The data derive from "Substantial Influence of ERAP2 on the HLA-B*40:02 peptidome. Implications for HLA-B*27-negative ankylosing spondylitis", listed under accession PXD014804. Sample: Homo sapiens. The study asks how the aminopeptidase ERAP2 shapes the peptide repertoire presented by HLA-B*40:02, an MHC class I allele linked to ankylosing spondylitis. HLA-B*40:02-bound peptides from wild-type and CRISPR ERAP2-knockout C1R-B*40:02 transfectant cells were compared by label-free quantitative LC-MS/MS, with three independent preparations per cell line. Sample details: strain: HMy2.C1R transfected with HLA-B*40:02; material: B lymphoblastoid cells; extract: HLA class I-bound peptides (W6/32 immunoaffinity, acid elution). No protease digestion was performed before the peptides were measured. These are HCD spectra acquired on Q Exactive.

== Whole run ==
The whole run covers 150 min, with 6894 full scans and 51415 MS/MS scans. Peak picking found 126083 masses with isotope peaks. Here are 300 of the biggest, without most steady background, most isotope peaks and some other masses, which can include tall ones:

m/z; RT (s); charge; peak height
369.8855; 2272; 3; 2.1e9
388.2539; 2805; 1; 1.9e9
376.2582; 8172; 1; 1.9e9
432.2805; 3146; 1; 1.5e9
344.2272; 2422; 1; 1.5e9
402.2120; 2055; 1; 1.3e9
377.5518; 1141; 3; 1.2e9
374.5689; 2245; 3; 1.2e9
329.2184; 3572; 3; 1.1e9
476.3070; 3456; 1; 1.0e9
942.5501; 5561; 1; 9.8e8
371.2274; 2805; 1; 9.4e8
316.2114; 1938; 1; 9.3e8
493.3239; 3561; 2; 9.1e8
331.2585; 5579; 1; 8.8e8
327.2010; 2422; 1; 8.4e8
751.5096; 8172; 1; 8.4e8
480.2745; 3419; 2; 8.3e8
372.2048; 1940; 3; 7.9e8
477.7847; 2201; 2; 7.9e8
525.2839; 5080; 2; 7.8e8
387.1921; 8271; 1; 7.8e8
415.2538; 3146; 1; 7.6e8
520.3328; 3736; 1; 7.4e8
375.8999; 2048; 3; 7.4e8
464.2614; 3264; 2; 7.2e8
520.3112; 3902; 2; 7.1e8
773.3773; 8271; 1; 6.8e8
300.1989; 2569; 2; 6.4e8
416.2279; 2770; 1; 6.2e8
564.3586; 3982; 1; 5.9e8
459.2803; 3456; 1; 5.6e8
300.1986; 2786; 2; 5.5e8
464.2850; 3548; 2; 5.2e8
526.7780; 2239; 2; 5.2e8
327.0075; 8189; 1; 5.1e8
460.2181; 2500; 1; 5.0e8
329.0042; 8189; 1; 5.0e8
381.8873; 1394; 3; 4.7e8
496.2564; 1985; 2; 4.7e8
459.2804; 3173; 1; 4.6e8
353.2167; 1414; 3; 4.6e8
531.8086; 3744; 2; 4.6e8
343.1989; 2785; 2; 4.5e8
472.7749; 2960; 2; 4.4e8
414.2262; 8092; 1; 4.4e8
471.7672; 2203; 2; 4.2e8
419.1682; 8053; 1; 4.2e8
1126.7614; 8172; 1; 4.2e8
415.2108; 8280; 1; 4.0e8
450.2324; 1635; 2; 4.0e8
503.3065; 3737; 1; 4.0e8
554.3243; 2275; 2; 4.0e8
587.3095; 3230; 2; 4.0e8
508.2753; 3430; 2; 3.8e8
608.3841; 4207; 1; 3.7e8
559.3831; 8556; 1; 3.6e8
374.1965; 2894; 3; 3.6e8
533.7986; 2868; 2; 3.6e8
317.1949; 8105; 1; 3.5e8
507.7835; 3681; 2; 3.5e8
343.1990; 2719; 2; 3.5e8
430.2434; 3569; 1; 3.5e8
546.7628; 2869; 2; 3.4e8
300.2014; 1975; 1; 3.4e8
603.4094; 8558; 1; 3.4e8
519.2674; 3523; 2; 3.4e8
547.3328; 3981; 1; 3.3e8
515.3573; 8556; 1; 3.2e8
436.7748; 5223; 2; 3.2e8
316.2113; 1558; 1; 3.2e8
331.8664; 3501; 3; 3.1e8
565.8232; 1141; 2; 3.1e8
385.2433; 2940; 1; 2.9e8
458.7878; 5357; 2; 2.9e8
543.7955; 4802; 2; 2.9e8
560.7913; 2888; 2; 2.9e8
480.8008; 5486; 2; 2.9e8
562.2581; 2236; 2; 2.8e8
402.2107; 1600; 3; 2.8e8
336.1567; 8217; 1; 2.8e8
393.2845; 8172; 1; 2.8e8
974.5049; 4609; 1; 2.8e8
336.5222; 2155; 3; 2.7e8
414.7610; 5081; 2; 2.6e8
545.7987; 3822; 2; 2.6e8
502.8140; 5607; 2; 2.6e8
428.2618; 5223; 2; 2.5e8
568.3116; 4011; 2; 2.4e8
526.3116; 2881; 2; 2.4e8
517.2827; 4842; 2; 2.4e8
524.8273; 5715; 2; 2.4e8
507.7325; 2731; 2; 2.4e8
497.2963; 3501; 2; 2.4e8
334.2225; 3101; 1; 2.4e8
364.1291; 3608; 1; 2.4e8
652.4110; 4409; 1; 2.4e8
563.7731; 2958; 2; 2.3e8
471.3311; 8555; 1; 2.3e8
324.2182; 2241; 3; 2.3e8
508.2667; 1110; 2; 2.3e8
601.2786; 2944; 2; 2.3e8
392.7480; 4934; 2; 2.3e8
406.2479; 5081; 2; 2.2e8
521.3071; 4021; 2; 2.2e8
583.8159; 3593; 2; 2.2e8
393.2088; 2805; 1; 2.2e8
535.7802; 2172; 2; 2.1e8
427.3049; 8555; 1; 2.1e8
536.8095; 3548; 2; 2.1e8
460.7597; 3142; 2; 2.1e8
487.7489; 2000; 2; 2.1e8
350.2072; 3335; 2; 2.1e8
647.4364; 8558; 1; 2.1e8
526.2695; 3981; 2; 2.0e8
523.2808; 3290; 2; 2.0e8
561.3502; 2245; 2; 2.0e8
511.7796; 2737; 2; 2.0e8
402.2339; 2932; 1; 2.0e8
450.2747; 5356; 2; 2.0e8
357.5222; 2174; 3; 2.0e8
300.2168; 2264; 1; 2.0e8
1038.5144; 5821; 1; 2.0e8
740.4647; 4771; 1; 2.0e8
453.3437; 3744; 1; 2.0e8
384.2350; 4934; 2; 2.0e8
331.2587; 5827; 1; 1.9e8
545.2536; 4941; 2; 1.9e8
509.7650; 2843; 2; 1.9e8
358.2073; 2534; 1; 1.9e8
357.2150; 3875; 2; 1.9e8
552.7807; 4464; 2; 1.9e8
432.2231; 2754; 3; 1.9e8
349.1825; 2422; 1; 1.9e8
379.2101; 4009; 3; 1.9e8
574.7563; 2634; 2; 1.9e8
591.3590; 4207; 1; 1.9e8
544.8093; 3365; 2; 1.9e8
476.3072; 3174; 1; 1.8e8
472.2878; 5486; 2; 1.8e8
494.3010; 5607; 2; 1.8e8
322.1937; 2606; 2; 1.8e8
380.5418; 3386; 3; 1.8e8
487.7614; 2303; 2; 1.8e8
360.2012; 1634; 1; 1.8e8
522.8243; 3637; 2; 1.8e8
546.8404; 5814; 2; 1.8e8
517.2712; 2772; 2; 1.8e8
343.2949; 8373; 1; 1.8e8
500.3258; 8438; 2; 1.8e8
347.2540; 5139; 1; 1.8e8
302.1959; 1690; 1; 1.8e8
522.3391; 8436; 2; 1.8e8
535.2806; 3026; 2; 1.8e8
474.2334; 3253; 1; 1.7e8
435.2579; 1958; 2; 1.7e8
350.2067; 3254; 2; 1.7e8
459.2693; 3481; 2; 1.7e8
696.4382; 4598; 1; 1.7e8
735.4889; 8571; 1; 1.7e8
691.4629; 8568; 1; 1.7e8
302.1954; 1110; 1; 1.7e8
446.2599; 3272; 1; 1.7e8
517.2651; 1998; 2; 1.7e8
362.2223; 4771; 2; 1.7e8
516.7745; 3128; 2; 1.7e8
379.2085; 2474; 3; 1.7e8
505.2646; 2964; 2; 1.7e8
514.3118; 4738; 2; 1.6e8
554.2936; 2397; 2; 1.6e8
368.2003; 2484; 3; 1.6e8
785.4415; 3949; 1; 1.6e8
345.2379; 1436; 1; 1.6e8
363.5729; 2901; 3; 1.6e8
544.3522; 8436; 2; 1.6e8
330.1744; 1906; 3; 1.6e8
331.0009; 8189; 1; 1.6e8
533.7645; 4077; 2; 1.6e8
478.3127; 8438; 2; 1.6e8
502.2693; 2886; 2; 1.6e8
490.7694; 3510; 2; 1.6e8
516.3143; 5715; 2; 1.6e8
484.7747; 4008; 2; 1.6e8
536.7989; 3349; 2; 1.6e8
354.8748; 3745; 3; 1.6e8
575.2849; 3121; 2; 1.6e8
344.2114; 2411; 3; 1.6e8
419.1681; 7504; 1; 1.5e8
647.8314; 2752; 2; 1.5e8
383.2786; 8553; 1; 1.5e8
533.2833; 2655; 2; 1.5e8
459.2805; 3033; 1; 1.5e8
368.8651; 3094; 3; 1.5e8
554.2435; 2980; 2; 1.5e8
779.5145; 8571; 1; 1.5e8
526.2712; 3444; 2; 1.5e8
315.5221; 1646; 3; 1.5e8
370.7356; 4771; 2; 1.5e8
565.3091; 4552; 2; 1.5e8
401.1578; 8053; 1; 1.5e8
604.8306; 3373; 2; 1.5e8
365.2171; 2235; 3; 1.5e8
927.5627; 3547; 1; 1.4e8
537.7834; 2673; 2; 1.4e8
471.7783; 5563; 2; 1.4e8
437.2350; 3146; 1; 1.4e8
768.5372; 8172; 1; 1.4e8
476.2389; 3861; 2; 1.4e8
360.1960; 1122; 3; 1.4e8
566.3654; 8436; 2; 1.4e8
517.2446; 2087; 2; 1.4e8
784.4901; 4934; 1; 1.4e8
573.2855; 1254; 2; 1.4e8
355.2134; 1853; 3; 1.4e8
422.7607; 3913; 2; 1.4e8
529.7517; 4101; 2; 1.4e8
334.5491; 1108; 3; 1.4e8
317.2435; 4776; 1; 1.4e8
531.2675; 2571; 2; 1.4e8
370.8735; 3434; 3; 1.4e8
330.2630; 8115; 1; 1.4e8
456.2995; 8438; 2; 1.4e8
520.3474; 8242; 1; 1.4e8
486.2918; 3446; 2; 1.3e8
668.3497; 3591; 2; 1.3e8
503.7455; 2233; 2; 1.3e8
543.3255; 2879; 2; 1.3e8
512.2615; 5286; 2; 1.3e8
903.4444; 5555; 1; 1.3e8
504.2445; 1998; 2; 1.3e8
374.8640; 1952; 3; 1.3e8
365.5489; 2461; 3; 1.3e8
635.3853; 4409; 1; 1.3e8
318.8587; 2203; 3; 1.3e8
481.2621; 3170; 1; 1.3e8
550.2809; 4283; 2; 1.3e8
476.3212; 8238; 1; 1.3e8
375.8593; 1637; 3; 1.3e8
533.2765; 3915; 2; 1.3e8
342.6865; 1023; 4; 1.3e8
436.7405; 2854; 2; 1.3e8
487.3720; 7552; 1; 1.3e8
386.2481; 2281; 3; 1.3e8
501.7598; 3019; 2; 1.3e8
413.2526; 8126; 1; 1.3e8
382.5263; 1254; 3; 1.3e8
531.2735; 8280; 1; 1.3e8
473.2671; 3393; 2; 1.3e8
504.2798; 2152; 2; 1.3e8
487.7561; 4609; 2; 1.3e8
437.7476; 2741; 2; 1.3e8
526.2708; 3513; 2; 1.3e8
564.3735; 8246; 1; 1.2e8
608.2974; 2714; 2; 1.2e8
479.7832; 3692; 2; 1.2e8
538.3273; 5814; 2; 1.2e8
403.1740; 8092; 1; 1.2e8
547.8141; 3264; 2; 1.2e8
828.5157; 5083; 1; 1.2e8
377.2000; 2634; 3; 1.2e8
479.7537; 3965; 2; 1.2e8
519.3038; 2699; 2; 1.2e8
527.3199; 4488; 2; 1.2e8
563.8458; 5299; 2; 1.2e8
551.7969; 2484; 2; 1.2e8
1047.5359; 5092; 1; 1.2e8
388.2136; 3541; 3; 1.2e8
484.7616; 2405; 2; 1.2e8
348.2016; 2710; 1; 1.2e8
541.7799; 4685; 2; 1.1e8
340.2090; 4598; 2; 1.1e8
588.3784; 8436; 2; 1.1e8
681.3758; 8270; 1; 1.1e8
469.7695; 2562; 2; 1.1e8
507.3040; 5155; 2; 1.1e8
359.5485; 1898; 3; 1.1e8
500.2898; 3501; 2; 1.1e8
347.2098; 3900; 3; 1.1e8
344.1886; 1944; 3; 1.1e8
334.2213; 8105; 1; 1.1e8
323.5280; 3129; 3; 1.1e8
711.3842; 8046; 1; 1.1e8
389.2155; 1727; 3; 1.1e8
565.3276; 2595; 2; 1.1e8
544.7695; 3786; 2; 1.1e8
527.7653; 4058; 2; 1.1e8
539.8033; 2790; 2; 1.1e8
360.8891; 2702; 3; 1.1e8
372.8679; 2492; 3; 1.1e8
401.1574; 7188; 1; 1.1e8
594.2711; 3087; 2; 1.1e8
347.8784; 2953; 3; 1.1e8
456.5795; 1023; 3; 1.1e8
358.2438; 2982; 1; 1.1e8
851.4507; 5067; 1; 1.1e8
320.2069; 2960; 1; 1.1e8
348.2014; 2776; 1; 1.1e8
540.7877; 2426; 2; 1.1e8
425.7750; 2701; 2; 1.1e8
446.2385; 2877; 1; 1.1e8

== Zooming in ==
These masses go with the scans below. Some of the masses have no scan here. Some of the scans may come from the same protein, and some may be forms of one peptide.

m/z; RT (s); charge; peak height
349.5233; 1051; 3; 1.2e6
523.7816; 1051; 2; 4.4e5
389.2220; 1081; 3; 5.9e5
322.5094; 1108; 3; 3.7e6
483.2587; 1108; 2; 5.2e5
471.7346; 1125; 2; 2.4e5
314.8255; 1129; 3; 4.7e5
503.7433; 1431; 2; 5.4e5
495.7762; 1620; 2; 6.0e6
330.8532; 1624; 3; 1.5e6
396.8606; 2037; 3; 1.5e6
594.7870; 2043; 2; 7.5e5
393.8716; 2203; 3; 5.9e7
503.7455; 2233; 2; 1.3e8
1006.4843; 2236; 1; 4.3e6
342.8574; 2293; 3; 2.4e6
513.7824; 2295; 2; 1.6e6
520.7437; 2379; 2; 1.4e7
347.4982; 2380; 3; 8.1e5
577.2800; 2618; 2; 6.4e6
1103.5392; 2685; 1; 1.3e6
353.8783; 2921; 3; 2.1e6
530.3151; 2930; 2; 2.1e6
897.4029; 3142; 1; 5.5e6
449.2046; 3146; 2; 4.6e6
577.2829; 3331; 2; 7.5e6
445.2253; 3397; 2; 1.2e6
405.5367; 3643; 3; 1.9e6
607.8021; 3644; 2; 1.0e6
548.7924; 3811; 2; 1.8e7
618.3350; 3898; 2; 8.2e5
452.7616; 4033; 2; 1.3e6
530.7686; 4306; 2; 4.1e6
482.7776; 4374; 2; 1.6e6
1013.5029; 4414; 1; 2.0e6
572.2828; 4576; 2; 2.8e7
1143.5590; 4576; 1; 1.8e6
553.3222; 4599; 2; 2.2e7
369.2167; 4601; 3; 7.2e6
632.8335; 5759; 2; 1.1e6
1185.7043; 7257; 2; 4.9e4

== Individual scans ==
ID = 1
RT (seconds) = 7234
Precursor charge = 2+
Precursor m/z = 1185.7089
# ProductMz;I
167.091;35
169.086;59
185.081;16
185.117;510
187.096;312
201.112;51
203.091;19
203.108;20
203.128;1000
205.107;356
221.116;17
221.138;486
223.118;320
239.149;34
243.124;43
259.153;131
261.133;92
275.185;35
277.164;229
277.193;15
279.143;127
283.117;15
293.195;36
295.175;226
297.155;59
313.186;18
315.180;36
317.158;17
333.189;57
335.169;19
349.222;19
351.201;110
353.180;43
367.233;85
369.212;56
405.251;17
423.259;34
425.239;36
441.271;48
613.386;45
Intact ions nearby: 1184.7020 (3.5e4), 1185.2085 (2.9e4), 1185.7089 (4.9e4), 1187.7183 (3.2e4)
Possible identities: unidentified

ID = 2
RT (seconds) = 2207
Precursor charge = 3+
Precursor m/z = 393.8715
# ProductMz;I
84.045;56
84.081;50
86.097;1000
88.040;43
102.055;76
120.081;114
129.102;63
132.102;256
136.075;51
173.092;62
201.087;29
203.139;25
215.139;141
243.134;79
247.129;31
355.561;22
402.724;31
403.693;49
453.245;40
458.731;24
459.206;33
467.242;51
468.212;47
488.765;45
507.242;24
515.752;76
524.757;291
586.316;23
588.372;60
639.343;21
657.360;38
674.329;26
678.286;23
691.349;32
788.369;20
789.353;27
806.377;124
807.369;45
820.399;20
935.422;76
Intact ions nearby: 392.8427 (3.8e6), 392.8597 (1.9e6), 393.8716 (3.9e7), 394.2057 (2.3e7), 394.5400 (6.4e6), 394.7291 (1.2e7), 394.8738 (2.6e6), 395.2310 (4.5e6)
Possible identities: not identified

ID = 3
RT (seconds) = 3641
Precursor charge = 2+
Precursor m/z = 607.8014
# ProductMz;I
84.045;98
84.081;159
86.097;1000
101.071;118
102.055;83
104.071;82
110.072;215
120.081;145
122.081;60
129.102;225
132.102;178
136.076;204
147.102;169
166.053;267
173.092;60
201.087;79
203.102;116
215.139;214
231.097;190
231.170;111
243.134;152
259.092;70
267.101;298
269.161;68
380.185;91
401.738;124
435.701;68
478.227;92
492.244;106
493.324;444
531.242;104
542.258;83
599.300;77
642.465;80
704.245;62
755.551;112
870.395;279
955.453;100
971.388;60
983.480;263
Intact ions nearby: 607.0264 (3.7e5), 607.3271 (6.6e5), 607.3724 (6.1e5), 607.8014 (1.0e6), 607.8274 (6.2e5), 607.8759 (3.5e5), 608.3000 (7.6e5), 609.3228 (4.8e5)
Possible identities: {"LEQQFHYHL": "90%"}
From: Mid1-interacting protein 1 (MID1IP1, Q9NPA3)
Assignments:
ion	m/z
y1 +L	132.102
y2 +H	269.161
b2 +LE	243.134
b8++	542.258
y7-NH3	955.453
y7-NH3++	478.227
a2	215.139
precursor-NH3++	599.300
imm E-H2O	84.045
imm L/I	86.097
imm Q	101.071
imm E	102.055
imm H	110.072
imm F	120.081
imm Y	136.076

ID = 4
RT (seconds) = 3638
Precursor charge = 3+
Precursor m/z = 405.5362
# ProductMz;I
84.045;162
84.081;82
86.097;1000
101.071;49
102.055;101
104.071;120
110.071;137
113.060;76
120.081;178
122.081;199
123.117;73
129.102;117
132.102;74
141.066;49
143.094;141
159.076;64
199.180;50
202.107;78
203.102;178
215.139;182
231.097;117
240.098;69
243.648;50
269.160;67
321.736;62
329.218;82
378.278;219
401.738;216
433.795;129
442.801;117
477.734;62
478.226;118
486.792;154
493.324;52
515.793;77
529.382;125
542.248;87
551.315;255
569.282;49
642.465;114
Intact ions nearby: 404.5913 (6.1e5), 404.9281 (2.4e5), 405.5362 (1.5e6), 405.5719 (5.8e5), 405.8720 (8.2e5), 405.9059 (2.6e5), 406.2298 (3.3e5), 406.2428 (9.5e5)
The same neutral mass as scan 3, in a different charge state and at about the same time. Recurring here: that scan's b8++, y1 and y2.
Possible identities: {"LEQQFHYHL": "90%"}
From: Mid1-interacting protein 1 (MID1IP1, Q9NPA3)
Assignments:
ion	m/z
y1 +L	132.102
y2 +H	269.160
y4 +HY	569.282
b8++	542.248
y7-NH3++	478.226
a2	215.139
imm E-H2O	84.045
imm L/I	86.097
imm Q	101.071
imm E	102.055
imm H	110.071
imm F	120.081

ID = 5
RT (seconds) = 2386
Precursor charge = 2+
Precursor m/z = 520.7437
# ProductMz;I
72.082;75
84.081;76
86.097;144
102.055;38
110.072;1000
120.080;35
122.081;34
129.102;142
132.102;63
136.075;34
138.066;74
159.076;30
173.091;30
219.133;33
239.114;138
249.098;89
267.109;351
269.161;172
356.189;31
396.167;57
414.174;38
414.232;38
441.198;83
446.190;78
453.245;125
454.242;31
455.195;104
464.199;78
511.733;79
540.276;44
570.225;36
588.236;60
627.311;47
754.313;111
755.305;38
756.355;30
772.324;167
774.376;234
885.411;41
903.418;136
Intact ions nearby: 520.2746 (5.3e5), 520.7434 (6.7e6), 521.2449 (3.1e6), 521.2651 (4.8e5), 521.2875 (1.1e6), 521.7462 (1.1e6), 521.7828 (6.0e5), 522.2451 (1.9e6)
Possible identities: {"HEFSSPSHL": "99%"}
From: Tumor protein 63 (TP63, Q9H3D4)
Assignments:
ion	m/z
y1 +L	132.102
y2 +H	269.161
y3 +S	356.189
y4 +P	453.245
y5 +S	540.276
y6 +S	627.311
y7 +F	774.376
y8 +E	903.418
b2 +HE	267.109
b3 +F	414.174
b5 +SS	588.236
b7 +PS	772.324
b8++ +H	455.195
y8-H2O	885.411
b2-H2O	249.098
b3-H2O	396.167
b5-H2O	570.225
b7-H2O	754.313
b8-H2O++	446.190
a2	239.114
precursor-H2O++	511.733
imm L/I	86.097
imm E	102.055
imm H	110.072
imm F	120.080

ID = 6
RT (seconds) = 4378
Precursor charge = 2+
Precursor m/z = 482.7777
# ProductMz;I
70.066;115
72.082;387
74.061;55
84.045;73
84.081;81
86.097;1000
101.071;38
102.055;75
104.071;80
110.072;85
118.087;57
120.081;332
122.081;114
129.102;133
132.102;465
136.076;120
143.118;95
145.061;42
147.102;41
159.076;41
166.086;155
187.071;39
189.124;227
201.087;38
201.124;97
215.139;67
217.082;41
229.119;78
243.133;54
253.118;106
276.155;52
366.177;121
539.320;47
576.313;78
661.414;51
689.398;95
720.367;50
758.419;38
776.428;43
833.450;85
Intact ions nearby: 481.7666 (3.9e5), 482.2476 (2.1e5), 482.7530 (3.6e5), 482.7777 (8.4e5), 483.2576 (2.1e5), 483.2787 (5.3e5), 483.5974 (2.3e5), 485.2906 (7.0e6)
Possible identities: {"VEHPLLSGL": "99%"}
From: Tyrosine--tRNA ligase, cytoplasmic (YARS1, P54577)
Assignments:
ion	m/z
y1 +L	132.102
y2 +G	189.124
y3 +S	276.155
b2 +VE	229.119
b3 +H	366.177
b5 +PL	576.313
b6 +L	689.398
b7 +S	776.428
b8 +G	833.450
b7-H2O	758.419
a2	201.124
SG internal	145.061
imm P	70.066
imm V	72.082
imm E-H2O	84.045
imm L/I	86.097
imm E	102.055
imm H	110.072

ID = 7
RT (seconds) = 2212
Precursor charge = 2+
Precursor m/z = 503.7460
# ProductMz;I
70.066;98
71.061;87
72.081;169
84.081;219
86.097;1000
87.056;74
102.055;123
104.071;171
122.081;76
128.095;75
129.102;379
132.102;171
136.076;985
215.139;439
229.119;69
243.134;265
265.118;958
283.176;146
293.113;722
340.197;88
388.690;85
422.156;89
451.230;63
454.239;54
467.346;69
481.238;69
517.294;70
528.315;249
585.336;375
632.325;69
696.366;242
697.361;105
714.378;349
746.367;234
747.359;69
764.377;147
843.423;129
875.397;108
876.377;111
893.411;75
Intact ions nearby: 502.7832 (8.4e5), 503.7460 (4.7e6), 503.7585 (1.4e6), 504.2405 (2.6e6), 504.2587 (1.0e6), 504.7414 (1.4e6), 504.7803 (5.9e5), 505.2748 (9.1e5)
Possible identities: {"YEEGPGKNL": "99%"}
From: Cytochrome c oxidase subunit 7C, mitochondrial (COX7C, P15954)
Assignments:
ion	m/z
y1 +L	132.102
y5	528.315
y6 +G	585.336
y7 +E	714.378
y8 +E	843.423
b2 +YE	293.113
b3 +E	422.156
b8	875.397
y2-NH3	229.119
y7-H2O	696.366
a2	265.118
PGK internal	283.176
GPGK internal	340.197
imm P	70.066
imm K-NH3	84.081
imm L/I	86.097
imm N	87.056
imm E	102.055
imm Y	136.076

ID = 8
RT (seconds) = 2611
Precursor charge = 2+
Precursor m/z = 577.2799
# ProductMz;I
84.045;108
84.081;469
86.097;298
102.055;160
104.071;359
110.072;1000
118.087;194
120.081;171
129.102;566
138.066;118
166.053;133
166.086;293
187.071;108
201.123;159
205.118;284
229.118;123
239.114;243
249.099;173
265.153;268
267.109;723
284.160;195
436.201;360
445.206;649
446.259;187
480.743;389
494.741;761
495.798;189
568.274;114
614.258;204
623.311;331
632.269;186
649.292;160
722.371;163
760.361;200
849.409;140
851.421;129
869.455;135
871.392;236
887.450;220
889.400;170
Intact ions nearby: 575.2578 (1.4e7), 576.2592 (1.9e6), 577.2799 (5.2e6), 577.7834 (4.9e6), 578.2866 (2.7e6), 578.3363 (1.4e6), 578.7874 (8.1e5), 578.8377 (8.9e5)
Possible identities: {"HEYTTKEVF": "99%"}
From: DNA topoisomerase I, mitochondrial (TOP1MT, Q969P6)
Assignments:
ion	m/z
y1 +F	166.086
y2 +V	265.153
y7	887.450
b2 +HE	267.109
b5 +YTT	632.269
b6 +K	760.361
b7 +E	889.400
b7++	445.206
b8++ +V	494.741
b2-H2O	249.099
b5-H2O	614.258
b7-H2O	871.392
b7-H2O++	436.201
a2	239.114
precursor-H2O++	568.274
EV-CO internal	201.123
EV internal	229.118
imm E-H2O	84.045
imm K-NH3	84.081
imm E	102.055
imm H	110.072
imm F	120.081

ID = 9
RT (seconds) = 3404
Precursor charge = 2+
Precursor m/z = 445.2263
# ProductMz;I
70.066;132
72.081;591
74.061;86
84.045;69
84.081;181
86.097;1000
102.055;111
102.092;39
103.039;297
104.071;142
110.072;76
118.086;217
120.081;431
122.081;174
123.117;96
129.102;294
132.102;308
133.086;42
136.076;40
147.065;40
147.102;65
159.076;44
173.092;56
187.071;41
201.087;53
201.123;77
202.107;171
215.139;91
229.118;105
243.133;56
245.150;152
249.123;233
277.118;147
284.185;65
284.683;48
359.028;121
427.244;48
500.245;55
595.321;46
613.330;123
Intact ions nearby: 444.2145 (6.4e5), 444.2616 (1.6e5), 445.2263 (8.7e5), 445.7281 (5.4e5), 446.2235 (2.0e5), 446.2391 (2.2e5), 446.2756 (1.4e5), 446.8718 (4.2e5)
Possible identities: {"FELTGHSV": "90%"}
From: Hypoxia-inducible factor 1-alpha (HIF1A, Q16665)
Assignments:
ion	m/z
y1 +V	118.086
y5	500.245
y6 +L	613.330
b2 +FE	277.118
y6-H2O	595.321
a2	249.123
TG internal	159.076
LT internal	215.139
EL internal	243.133
imm V	72.081
imm T	74.061
imm E-H2O	84.045
imm L/I	86.097
imm E	102.055
imm H	110.072
imm F	120.081

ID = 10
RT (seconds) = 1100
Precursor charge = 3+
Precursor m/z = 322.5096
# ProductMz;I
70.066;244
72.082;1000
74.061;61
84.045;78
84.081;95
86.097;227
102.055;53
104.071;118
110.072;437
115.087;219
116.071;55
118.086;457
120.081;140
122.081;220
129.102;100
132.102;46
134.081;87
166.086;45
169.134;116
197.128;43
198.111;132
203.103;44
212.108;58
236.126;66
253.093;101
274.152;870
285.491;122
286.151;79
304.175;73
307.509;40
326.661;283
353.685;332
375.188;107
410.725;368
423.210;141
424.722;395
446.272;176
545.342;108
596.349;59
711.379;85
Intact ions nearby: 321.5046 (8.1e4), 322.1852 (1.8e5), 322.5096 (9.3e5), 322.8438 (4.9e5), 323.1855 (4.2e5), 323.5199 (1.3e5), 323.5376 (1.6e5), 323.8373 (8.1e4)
Possible identities: {"HDKRDPVV": "99%"}
From: Vacuolar protein sorting-associated protein VTA1 homolog (VTA1, Q9NP79)
Assignments:
ion	m/z
y1 +V	118.086
b2 +HD	253.093
b5++ +KRD	326.661
b6++ +P	375.188
b7++ +V	424.722
PV-CO internal	169.134
PV internal	197.128
imm P	70.066
imm V	72.082
imm K-NH3	84.081
imm H	110.072

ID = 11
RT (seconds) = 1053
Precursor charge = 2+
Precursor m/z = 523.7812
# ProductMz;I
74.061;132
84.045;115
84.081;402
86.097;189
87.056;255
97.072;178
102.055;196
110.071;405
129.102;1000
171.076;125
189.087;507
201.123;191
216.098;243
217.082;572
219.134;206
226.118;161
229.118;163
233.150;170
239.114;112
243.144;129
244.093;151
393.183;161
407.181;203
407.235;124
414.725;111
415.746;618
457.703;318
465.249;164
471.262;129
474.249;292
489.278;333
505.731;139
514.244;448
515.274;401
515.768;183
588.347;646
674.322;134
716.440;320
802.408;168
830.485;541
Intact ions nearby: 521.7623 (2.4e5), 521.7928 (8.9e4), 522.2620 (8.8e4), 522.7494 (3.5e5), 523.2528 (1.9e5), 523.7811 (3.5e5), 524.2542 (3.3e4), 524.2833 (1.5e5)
Possible identities: {"SENKVRNTV": "99%"}
From: Centromere protein Q (CENPQ, Q7L2Z9)
Assignments:
ion	m/z
y2 +TV	219.134
y4 +RN	489.278
y5 +V	588.347
y6 +K	716.440
y7 +N	830.485
y7++	415.746
b2 +SE	217.082
b8++	465.249
y2-H2O	201.123
y7-NH3++	407.235
a2	189.087
precursor-NH3++	515.274
NT internal	216.098
NK internal	243.144
EN internal	244.093
imm T	74.061
imm E-H2O	84.045
imm K-NH3	84.081
imm N	87.056
imm E	102.055

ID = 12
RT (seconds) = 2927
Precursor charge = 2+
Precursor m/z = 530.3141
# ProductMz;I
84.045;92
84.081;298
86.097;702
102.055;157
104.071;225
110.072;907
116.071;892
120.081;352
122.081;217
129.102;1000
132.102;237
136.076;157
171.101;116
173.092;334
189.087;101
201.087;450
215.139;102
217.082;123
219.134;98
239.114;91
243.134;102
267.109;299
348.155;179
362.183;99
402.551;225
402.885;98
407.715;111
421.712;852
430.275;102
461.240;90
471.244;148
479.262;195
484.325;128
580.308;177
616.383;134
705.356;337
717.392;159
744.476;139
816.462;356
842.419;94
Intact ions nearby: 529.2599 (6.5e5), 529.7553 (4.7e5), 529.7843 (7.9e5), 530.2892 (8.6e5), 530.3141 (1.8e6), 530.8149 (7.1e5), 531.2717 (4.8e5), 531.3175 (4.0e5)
Possible identities: {"AEFLKQVKP": "99%"}
From: T-complex protein 1 subunit eta (CCT7, Q99832)
Assignments:
ion	m/z
y1 +P	116.071
y7++	430.275
b2 +AE	201.087
b3 +F	348.155
b4 +L	461.240
b6 +KQ	717.392
b7 +V	816.462
a2	173.092
KQVK internal	484.325
imm E-H2O	84.045
imm K-NH3	84.081
imm L/I	86.097
imm E	102.055
imm F	120.081
Likely co-fragmented peptide: HELVPEHVV (2+), giving b2 267.109, b4 479.262, y5 580.308, b6 705.356, b7 842.419

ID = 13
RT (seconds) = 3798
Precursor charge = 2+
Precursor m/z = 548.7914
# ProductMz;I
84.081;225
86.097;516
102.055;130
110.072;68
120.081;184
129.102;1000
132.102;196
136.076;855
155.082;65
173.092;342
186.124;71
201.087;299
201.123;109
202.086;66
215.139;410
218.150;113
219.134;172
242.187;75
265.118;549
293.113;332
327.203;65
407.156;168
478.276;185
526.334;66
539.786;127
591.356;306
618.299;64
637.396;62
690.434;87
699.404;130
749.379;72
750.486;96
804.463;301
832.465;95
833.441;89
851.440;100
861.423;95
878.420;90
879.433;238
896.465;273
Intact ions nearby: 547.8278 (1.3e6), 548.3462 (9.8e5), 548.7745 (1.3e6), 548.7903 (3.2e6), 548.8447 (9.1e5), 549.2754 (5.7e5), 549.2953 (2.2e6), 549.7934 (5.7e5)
Possible identities: {"YENVIKAM(ox)L": "99%"}
From: Tyrosine--tRNA ligase, cytoplasmic (YARS1, P54577)
Assignments:
ion	m/z
y1 +L	132.102
y4 +KAM(ox)	478.276
y5 +I	591.356
y7 +NV	804.463
b2 +YE	293.113
b3 +N	407.156
y2-CH4SO	215.139
a2	265.118
precursor-H2O++	539.786
IK internal	242.187
NVI internal	327.203
imm K-NH3	84.081
imm L/I	86.097
imm E	102.055
imm Y	136.076

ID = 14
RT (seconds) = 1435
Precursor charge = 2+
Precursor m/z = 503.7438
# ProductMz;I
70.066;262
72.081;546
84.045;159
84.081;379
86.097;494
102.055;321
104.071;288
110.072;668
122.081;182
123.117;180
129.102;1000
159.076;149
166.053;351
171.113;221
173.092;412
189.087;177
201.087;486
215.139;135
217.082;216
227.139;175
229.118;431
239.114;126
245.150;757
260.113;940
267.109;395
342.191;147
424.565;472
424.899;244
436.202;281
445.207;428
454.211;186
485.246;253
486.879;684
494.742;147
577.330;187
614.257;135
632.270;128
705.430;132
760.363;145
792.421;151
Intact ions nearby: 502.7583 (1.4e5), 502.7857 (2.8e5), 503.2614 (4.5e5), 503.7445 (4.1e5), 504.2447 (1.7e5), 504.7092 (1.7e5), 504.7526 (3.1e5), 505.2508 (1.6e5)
Against scan 8, the neutral mass is about 147.07 Da lighter. The peaks in common include scan 8's b2, b5, b6 and b7++.
Possible identities: {"HEYTTKEV": "99%"}
From: DNA topoisomerase I, mitochondrial (TOP1MT, Q969P6)
Assignments:
ion	m/z
b2 +HE	267.109
b5 +YTT	632.270
b6 +K	760.363
b7++ +E	445.207
y2-H2O	229.118
b5-H2O	614.257
b7-H2O++	436.202
a2	239.114
precursor-H2O++	494.742
imm V	72.081
imm E-H2O	84.045
imm K-NH3	84.081
imm E	102.055
imm H	110.072

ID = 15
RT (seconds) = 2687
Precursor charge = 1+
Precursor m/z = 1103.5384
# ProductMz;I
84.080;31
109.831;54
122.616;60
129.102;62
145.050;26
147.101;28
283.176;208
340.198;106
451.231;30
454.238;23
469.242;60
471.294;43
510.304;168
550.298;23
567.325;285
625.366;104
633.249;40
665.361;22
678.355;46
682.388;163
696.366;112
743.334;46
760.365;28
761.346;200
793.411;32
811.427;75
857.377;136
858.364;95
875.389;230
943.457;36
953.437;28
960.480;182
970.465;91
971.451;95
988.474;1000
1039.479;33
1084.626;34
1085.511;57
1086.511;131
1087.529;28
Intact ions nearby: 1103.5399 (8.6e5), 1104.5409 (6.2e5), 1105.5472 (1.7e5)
Relative to scan 7, this peptide measures about 97.05 Da heavier. Shared peaks include that scan's b8. Shifted by that mass: scan 7's y5 to 625.366 (y6 here), y6 to 682.388 (y7 here), y7 to 811.427 (y8 here).
Possible identities: {"YEEGPGKNLP": "99%"}
From: Cytochrome c oxidase subunit 7C, mitochondrial (COX7C, P15954)
Assignments:
ion	m/z
y4	471.294
y6 +PG	625.366
y7 +G	682.388
y8 +E	811.427
b6	633.249
b7 +K	761.346
b8 +N	875.389
b9 +L	988.474
y7-NH3	665.361
b7-H2O	743.334
b8-H2O	857.377
b8-NH3	858.364
b9-H2O	970.465
b9-NH3	971.451
a9	960.480
precursor-NH3	1086.511
PGK internal	283.176
GPGK internal	340.198
PGKNL internal	510.304
imm K-NH3	84.080

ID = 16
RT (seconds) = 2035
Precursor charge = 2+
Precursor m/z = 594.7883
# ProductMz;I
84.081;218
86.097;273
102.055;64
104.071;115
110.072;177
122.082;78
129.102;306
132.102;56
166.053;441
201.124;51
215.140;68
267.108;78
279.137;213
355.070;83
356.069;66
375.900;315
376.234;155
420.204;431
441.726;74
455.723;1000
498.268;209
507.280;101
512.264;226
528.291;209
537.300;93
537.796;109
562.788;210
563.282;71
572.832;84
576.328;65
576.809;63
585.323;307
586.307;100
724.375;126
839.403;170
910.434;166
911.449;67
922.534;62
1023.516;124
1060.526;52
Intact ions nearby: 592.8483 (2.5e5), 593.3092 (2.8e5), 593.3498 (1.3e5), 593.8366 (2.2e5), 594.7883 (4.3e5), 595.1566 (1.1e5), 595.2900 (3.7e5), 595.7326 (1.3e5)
Possible identities: {"TERSLHDAIM(ox)": "90%"}
From: T-complex protein 1 subunit eta (CCT7, Q99832)
Assignments:
ion	m/z
y1 +M(ox)	166.053
y2 +I	279.137
b6	724.375
b7 +D	839.403
b7++	420.204
b8 +A	910.434
b8++	455.723
b9 +I	1023.516
b9++	512.264
y2-CH4SO	215.140
precursor-CH4SO++	562.788
SL internal	201.124
imm L/I	86.097
imm E	102.055
imm H	110.072

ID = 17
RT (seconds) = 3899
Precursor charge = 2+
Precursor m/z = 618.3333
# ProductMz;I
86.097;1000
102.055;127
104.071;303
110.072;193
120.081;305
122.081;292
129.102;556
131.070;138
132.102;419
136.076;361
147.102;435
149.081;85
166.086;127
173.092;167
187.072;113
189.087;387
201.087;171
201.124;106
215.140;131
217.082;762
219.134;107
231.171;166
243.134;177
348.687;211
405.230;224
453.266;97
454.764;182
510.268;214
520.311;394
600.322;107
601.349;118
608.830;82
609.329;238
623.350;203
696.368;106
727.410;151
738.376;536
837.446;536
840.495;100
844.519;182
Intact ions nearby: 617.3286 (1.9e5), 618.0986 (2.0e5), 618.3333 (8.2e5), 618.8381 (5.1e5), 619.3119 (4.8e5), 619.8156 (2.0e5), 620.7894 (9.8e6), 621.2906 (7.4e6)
Possible identities: unknown

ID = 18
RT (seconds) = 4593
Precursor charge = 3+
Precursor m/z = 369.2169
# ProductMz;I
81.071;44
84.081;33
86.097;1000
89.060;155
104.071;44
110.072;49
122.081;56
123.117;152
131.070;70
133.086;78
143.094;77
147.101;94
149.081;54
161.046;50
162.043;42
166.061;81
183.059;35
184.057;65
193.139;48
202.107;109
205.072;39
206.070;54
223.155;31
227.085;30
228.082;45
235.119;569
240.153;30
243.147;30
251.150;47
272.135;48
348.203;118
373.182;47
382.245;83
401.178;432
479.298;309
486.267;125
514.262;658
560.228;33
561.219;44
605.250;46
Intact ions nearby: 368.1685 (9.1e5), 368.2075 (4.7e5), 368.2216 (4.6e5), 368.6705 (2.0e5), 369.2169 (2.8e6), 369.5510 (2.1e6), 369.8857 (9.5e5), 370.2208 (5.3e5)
Possible identities: {"RDELLPHIL": "99%"}
From: Transportin-1 (TNPO1, Q92973)
Assignments:
ion	m/z
y3 +HIL	382.245
y4 +P	479.298
y4++	240.153
b2 +RD	272.135
b3 +E	401.178
b4 +L	514.262
a3	373.182
a4	486.267
HI-CO internal	223.155
PH internal	235.119
HI internal	251.150
LPH internal	348.203
imm L/I	86.097
imm H	110.072

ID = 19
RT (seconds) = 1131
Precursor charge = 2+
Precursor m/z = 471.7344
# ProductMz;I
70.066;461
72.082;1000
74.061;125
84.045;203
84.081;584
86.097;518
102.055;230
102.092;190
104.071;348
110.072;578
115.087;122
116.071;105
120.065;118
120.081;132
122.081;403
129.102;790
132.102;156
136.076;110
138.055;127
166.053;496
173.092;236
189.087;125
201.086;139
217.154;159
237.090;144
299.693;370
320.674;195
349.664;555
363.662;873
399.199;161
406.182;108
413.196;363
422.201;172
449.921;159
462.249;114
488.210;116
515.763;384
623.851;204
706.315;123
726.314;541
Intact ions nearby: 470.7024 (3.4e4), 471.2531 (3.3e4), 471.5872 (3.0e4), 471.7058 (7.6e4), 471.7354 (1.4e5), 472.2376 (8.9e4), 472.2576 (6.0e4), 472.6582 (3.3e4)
Possible identities: {"SERDTHVV": "90%"}
From: WD repeat domain-containing protein 83 (WDR83, Q9BRX9)
Assignments:
ion	m/z
y2 +VV	217.154
b4	488.210
b6 +TH	726.314
b6++	363.662
b7++ +V	413.196
a2	189.087
imm V	72.082
imm T	74.061
imm E-H2O	84.045
imm E	102.055
imm H	110.072

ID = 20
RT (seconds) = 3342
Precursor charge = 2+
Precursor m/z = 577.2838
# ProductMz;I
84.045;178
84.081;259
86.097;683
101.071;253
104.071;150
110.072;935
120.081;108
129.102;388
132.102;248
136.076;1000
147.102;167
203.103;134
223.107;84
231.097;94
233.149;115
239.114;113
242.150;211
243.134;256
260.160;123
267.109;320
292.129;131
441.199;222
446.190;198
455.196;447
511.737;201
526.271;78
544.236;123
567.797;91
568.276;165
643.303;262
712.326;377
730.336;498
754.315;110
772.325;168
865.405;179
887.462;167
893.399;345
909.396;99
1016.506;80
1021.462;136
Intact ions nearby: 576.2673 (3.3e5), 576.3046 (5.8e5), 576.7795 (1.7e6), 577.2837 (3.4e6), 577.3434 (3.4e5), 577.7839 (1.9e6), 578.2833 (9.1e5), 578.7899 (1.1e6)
Relative to scan 5, this peptide measures about 113.08 Da heavier. Recurring here: that scan's b2, b7, b8++ and y1. Shifted by that mass: that scan's y7 to 887.462 (y8 here), y8 to 1016.506 (y9 here).
Possible identities: {"HEFSSPSHLL": "99%"}
From: Tumor protein 63 (TP63, Q9H3D4)
Assignments:
ion	m/z
y1 +L	132.102
y8	887.462
y9 +E	1016.506
b2 +HE	267.109
b7	772.325
b8++ +H	455.196
b9++ +L	511.737
b7-H2O	754.315
b8-H2O++	446.190
a2	239.114
precursor-H2O++	568.276
imm E-H2O	84.045
imm L/I	86.097
imm H	110.072
imm F	120.081

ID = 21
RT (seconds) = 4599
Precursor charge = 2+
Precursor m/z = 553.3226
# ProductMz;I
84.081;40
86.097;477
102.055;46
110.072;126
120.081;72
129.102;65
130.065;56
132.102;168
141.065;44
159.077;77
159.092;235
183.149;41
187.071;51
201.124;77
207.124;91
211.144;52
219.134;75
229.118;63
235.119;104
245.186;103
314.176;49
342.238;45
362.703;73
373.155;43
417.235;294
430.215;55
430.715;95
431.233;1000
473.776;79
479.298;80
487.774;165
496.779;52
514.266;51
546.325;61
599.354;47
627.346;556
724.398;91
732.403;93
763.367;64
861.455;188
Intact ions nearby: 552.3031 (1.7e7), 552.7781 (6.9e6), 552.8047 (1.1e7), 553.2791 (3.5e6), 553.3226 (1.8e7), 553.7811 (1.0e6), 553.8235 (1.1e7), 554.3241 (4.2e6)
Possible identities: {"RDELLPHIL": "98%"}
From: Transportin-1 (TNPO1, Q92973)
Assignments:
ion	m/z
y1 +L	132.102
y2 +I	245.186
y4 +PH	479.298
b4	514.266
b5 +L	627.346
b5++	314.176
b6 +P	724.398
b6++	362.703
b7 +H	861.455
b7++	431.233
b8++ +I	487.774
a5	599.354
LP-CO internal	183.149
PH-CO internal	207.124
LP internal	211.144
PH internal	235.119
imm L/I	86.097
imm E	102.055
imm H	110.072

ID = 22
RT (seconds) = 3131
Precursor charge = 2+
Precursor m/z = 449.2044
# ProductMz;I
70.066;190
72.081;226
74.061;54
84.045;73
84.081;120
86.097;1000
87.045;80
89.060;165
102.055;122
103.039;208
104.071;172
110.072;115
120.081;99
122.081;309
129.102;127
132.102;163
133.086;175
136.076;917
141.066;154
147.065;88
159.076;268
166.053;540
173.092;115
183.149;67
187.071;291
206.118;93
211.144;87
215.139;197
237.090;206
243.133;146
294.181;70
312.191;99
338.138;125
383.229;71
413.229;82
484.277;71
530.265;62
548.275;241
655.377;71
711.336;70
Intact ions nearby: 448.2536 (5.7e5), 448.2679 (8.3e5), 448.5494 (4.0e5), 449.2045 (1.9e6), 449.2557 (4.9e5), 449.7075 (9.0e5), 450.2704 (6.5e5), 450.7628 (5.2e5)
Possible identities: {"GEYPLTAM(ox)": "99%"}
From: WD repeat-containing protein 74 (WDR74, Q6RFH5)
Assignments:
ion	m/z
y1 +M(ox)	166.053
y2 +A	237.090
y3 +T	338.138
y5 +PL	548.275
y6 +Y	711.336
b2 +GE	187.071
y2-CH4SO	173.092
y5-CH4SO	484.277
y5-H2O	530.265
a2	159.076
PL-CO internal	183.149
PL internal	211.144
LT internal	215.139
PLT-H2O internal	294.181
PLT internal	312.191
PLTA internal	383.229
imm P	70.066
imm T	74.061
imm E-H2O	84.045
imm L/I	86.097
imm E	102.055
imm Y	136.076

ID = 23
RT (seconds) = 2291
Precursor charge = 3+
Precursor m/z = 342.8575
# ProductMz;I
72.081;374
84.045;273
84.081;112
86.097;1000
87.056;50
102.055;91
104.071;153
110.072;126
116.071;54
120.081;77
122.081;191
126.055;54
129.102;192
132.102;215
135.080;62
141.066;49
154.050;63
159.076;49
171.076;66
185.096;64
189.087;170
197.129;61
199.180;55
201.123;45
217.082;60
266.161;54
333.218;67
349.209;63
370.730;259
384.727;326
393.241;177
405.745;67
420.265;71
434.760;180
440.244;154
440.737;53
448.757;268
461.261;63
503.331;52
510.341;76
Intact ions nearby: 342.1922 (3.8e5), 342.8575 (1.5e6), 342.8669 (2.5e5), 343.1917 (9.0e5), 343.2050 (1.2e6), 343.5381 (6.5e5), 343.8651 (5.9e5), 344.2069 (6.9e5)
Possible identities: {"SENSVHKLL": "90%"}
From: Cleavage and polyadenylation specificity factor subunit 7 (CPSF7, Q8N684)
Assignments:
ion	m/z
y1 +L	132.102
y4 +HKL	510.341
y7++ +NSV	405.745
b2 +SE	217.082
y8-H2O++	461.261
a2	189.087
imm V	72.081
imm E-H2O	84.045
imm K-NH3	84.081
imm L/I	86.097
imm N	87.056
imm E	102.055
imm H	110.072

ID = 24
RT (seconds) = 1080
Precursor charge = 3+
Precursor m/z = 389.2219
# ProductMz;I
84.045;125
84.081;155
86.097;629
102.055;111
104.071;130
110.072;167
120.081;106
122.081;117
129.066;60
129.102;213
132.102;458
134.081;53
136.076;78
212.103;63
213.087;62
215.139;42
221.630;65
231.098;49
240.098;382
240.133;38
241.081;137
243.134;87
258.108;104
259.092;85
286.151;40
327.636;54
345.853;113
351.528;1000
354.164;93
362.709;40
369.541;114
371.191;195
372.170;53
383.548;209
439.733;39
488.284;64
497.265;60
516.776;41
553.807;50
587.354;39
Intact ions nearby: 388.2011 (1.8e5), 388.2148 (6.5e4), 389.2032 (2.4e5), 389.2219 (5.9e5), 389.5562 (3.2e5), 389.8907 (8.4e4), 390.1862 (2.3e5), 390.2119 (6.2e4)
Possible identities: {"RERHVAERL": "99%"}
From: Rho guanine nucleotide exchange factor 1 (ARHGEF1, Q92888)
Assignments:
ion	m/z
y1 +L	132.102
y4 +AER	488.284
y5 +V	587.354
y6++ +H	362.709
b2 +RE	286.151
b3++ +R	221.630
b7++	439.733
precursor-NH3+++	383.548
imm E-H2O	84.045
imm L/I	86.097
imm E	102.055
imm H	110.072

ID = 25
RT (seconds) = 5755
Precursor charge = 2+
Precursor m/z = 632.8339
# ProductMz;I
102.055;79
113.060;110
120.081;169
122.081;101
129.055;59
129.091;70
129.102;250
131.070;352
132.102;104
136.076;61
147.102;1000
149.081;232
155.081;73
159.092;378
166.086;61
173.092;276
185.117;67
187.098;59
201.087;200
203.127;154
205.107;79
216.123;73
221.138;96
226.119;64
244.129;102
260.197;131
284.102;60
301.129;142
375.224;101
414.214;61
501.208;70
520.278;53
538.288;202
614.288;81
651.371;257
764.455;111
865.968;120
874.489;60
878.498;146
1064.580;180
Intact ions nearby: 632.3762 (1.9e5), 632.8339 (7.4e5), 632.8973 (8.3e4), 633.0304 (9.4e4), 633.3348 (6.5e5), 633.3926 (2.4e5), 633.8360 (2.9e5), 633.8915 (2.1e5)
Possible identities: {"AEWNILYDKL": "99%"}
From: T-complex protein 1 subunit eta (CCT7, Q99832)
Assignments:
ion	m/z
y1 +L	132.102
y2 +K	260.197
y3 +D	375.224
y4 +Y	538.288
y5 +L	651.371
y6 +I	764.455
y7 +N	878.498
y8 +W	1064.580
b2 +AE	201.087
b4 +WN	501.208
b5 +I	614.288
y4-H2O	520.278
a2	173.092
WNI internal	414.214
imm E	102.055
imm Y	136.076
imm W	159.092

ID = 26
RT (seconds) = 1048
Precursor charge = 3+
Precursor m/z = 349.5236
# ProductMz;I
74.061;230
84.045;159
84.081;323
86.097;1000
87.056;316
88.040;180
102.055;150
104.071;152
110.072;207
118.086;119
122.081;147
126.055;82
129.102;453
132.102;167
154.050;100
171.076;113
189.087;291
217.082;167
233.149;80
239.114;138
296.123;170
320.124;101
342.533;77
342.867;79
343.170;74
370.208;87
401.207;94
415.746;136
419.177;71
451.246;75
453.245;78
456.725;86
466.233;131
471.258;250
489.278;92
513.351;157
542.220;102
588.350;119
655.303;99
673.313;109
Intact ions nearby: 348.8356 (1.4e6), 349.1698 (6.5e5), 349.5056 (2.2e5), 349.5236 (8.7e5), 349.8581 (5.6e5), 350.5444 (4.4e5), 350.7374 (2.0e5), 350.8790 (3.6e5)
Same neutral mass as scan 11, at another charge and at about the same time. Shared peaks include scan 11's b2, y4, y5 and y7++.
Possible identities: {"SENKVRNTV": "99%"}
From: Centromere protein Q (CENPQ, Q7L2Z9)
Assignments:
ion	m/z
y1 +V	118.086
y4 +RNT	489.278
y5 +V	588.350
y7++ +NK	415.746
b2 +SE	217.082
a2	189.087
imm T	74.061
imm E-H2O	84.045
imm K-NH3	84.081
imm N	87.056
imm E	102.055

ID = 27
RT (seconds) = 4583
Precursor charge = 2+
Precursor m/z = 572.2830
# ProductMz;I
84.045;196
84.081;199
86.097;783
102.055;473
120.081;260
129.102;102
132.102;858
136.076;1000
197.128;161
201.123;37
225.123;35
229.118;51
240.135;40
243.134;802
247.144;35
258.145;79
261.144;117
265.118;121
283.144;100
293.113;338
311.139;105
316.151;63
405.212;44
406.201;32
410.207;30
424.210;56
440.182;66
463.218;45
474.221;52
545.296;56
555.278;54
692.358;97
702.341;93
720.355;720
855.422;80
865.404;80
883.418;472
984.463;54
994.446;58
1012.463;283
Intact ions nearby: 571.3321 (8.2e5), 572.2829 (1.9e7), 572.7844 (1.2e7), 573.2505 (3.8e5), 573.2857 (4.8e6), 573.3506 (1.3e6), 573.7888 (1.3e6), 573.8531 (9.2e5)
Possible identities: {"KESEVFYEL": "99%"}
From: Hypoxia-inducible factor 1-alpha (HIF1A, Q16665)
Assignments:
ion	m/z
y1 +L	132.102
y2 +E	261.144
y3 +Y	424.210
b2 +KE	258.145
b4 +SE	474.221
b6 +VF	720.355
b7 +Y	883.418
b8 +E	1012.463
y2-H2O	243.134
y3-H2O	406.201
b2-H2O	240.135
b5-H2O	555.278
b6-H2O	702.341
b7-H2O	865.404
b8-H2O	994.446
a6	692.358
a7	855.422
a8	984.463
EV-CO internal	201.123
EV internal	229.118
VF internal	247.144
YE-CO internal	265.118
FY-CO internal	283.144
YE internal	293.113
FY internal	311.139
SEV internal	316.151
VFY internal	410.207
FYE internal	440.182
SEVF internal	463.218
imm E-H2O	84.045
imm K-NH3	84.081
imm L/I	86.097
imm E	102.055
imm F	120.081
imm Y	136.076

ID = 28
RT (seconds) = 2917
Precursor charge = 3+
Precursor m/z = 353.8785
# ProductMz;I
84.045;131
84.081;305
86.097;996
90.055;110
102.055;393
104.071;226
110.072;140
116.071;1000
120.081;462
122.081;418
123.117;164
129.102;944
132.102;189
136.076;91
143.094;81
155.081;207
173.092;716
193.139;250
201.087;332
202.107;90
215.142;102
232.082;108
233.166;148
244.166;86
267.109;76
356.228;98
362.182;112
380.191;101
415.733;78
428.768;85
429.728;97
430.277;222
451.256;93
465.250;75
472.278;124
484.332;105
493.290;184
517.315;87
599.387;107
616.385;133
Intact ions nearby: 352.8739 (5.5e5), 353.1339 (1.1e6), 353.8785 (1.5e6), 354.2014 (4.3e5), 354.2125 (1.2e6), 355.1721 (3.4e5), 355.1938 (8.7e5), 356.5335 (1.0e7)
The same neutral mass as scan 12, in a different charge state and at about the same time. Recurring here: scan 12's b2, y1 and y7++.
Possible identities: {"AEFLKQVKP": "95%"}
From: T-complex protein 1 subunit eta (CCT7, Q99832)
Assignments:
ion	m/z
y1 +P	116.071
y2 +K	244.166
y5 +KQV	599.387
y7++ +FL	430.277
b2 +AE	201.087
a2	173.092
KQV internal	356.228
FLKQ internal	517.315
imm E-H2O	84.045
imm K-NH3	84.081
imm L/I	86.097
imm E	102.055
imm F	120.081

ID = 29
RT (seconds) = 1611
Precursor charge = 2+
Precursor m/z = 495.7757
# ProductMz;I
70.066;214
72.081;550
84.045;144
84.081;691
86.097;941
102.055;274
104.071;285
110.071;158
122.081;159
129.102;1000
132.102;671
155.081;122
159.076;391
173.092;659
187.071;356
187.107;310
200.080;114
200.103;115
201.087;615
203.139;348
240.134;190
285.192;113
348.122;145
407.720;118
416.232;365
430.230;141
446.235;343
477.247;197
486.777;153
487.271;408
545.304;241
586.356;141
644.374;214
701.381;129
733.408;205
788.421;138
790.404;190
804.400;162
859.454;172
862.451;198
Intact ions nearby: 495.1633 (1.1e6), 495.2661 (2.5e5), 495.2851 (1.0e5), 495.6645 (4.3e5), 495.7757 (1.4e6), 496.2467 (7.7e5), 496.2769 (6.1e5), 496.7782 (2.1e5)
Possible identities: {"KETKDVSAL": "98%"}
From: RNA-binding protein PNO1 (PNO1, Q9NRX1)
Assignments:
ion	m/z
y1 +L	132.102
y2 +A	203.139
y7	733.408
y8 +E	862.451
b6	701.381
b7 +S	788.421
b8 +A	859.454
b8++	430.230
b2-H2O	240.134
precursor-H2O++	486.777
imm V	72.081
imm E-H2O	84.045
imm K-NH3	84.081
imm L/I	86.097
imm E	102.055

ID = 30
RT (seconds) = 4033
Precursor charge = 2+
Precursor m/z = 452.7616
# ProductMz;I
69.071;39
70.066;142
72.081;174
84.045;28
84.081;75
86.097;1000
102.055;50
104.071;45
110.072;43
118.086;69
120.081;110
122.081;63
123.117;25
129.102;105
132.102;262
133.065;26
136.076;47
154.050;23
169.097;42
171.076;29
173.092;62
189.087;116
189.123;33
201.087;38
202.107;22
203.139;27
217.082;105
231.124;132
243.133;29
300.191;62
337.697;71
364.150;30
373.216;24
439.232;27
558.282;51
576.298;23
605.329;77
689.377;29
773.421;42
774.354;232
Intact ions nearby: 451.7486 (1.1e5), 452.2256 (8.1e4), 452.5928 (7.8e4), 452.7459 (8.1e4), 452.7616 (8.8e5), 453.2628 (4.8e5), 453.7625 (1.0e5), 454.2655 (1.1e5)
Possible identities: {"AEKYLPAL": "95%"}
From: Tyrosine--tRNA ligase, cytoplasmic (YARS1, P54577)
Assignments:
ion	m/z
y1 +L	132.102
y2 +A	203.139
y3 +P	300.191
b2 +AE	201.087
b5 +KYL	605.329
b7 +PA	773.421
a2	173.092
PA internal	169.097
imm P	70.066
imm E-H2O	84.045
imm K-NH3	84.081
imm L/I	86.097
imm E	102.055
imm Y	136.076

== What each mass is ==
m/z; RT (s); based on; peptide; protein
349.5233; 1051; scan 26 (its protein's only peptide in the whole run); SENKVRNTV; CENPQ (rests on one peptide)
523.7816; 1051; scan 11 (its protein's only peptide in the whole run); SENKVRNTV; CENPQ (rests on one peptide)
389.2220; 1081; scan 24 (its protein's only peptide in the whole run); RERHVAERL; ARHGEF1 (rests on one peptide)
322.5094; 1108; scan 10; HDKRDPVV; VTA1
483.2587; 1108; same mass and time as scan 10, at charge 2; HDKRDPVV; VTA1
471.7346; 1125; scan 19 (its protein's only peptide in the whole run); SERDTHVV; WDR83 (rests on one peptide)
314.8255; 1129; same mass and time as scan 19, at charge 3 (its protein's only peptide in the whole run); SERDTHVV; WDR83 (rests on one peptide)
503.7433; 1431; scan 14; HEYTTKEV; TOP1MT
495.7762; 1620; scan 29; KETKDVSAL; PNO1
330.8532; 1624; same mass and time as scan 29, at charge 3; KETKDVSAL; PNO1
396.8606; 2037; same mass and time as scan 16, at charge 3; TERSLHDAIM(ox); CCT7
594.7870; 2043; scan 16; TERSLHDAIM(ox); CCT7
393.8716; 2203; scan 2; not assigned; -
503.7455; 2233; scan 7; YEEGPGKNL; COX7C
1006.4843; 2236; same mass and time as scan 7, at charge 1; YEEGPGKNL; COX7C
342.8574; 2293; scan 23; SENSVHKLL; CPSF7
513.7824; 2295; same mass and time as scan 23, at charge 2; SENSVHKLL; CPSF7
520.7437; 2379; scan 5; HEFSSPSHL; TP63
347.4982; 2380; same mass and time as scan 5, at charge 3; HEFSSPSHL; TP63
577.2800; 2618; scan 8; HEYTTKEVF; TOP1MT
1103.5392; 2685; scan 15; YEEGPGKNLP; COX7C
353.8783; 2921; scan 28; AEFLKQVKP; CCT7
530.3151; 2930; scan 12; AEFLKQVKP; CCT7
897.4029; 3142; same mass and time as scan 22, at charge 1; GEYPLTAM(ox); WDR74
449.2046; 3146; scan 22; GEYPLTAM(ox); WDR74
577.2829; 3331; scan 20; HEFSSPSHLL; TP63
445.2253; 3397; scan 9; FELTGHSV; HIF1A
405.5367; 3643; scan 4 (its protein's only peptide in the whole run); LEQQFHYHL; MID1IP1 (rests on one peptide)
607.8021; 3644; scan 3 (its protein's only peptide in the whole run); LEQQFHYHL; MID1IP1 (rests on one peptide)
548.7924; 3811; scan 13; YENVIKAM(ox)L; YARS1
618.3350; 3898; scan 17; not assigned; -
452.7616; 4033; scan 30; AEKYLPAL; YARS1
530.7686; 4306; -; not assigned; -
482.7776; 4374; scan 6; VEHPLLSGL; YARS1
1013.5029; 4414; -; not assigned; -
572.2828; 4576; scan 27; KESEVFYEL; HIF1A
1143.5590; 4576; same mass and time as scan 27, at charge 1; KESEVFYEL; HIF1A
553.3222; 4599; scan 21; RDELLPHIL; TNPO1
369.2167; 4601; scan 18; RDELLPHIL; TNPO1
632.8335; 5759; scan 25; AEWNILYDKL; CCT7
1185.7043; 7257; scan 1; not assigned; -

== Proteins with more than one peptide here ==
- Scans 5 and 20: 2 peptides of Tumor protein 63 (TP63, Q9H3D4). These scans cover residues 608-617 of its 680 residues.
- Scans 6, 13 and 30: 3 peptides of Tyrosine--tRNA ligase, cytoplasmic (YARS1, P54577). These scans cover residues 97-105, 156-164 and 195-202 of its 528 residues.
- Scans 7 and 15: 2 peptides of Cytochrome c oxidase subunit 7C, mitochondrial (COX7C, P15954). These scans cover residues 19-28 of its 63 residues.
- Scans 8 and 14: 2 peptides of DNA topoisomerase I, mitochondrial (TOP1MT, Q969P6). These scans cover residues 102-110 of its 601 residues.
- Scans 9 and 27: 2 peptides of Hypoxia-inducible factor 1-alpha (HIF1A, Q16665). These scans cover residues 32-40 and 125-132 of its 826 residues.
- Scans 12, 16, 25 and 28: 3 peptides of T-complex protein 1 subunit eta (CCT7, Q99832). These scans cover residues 102-110, 269-278 and 385-394 of its 543 residues.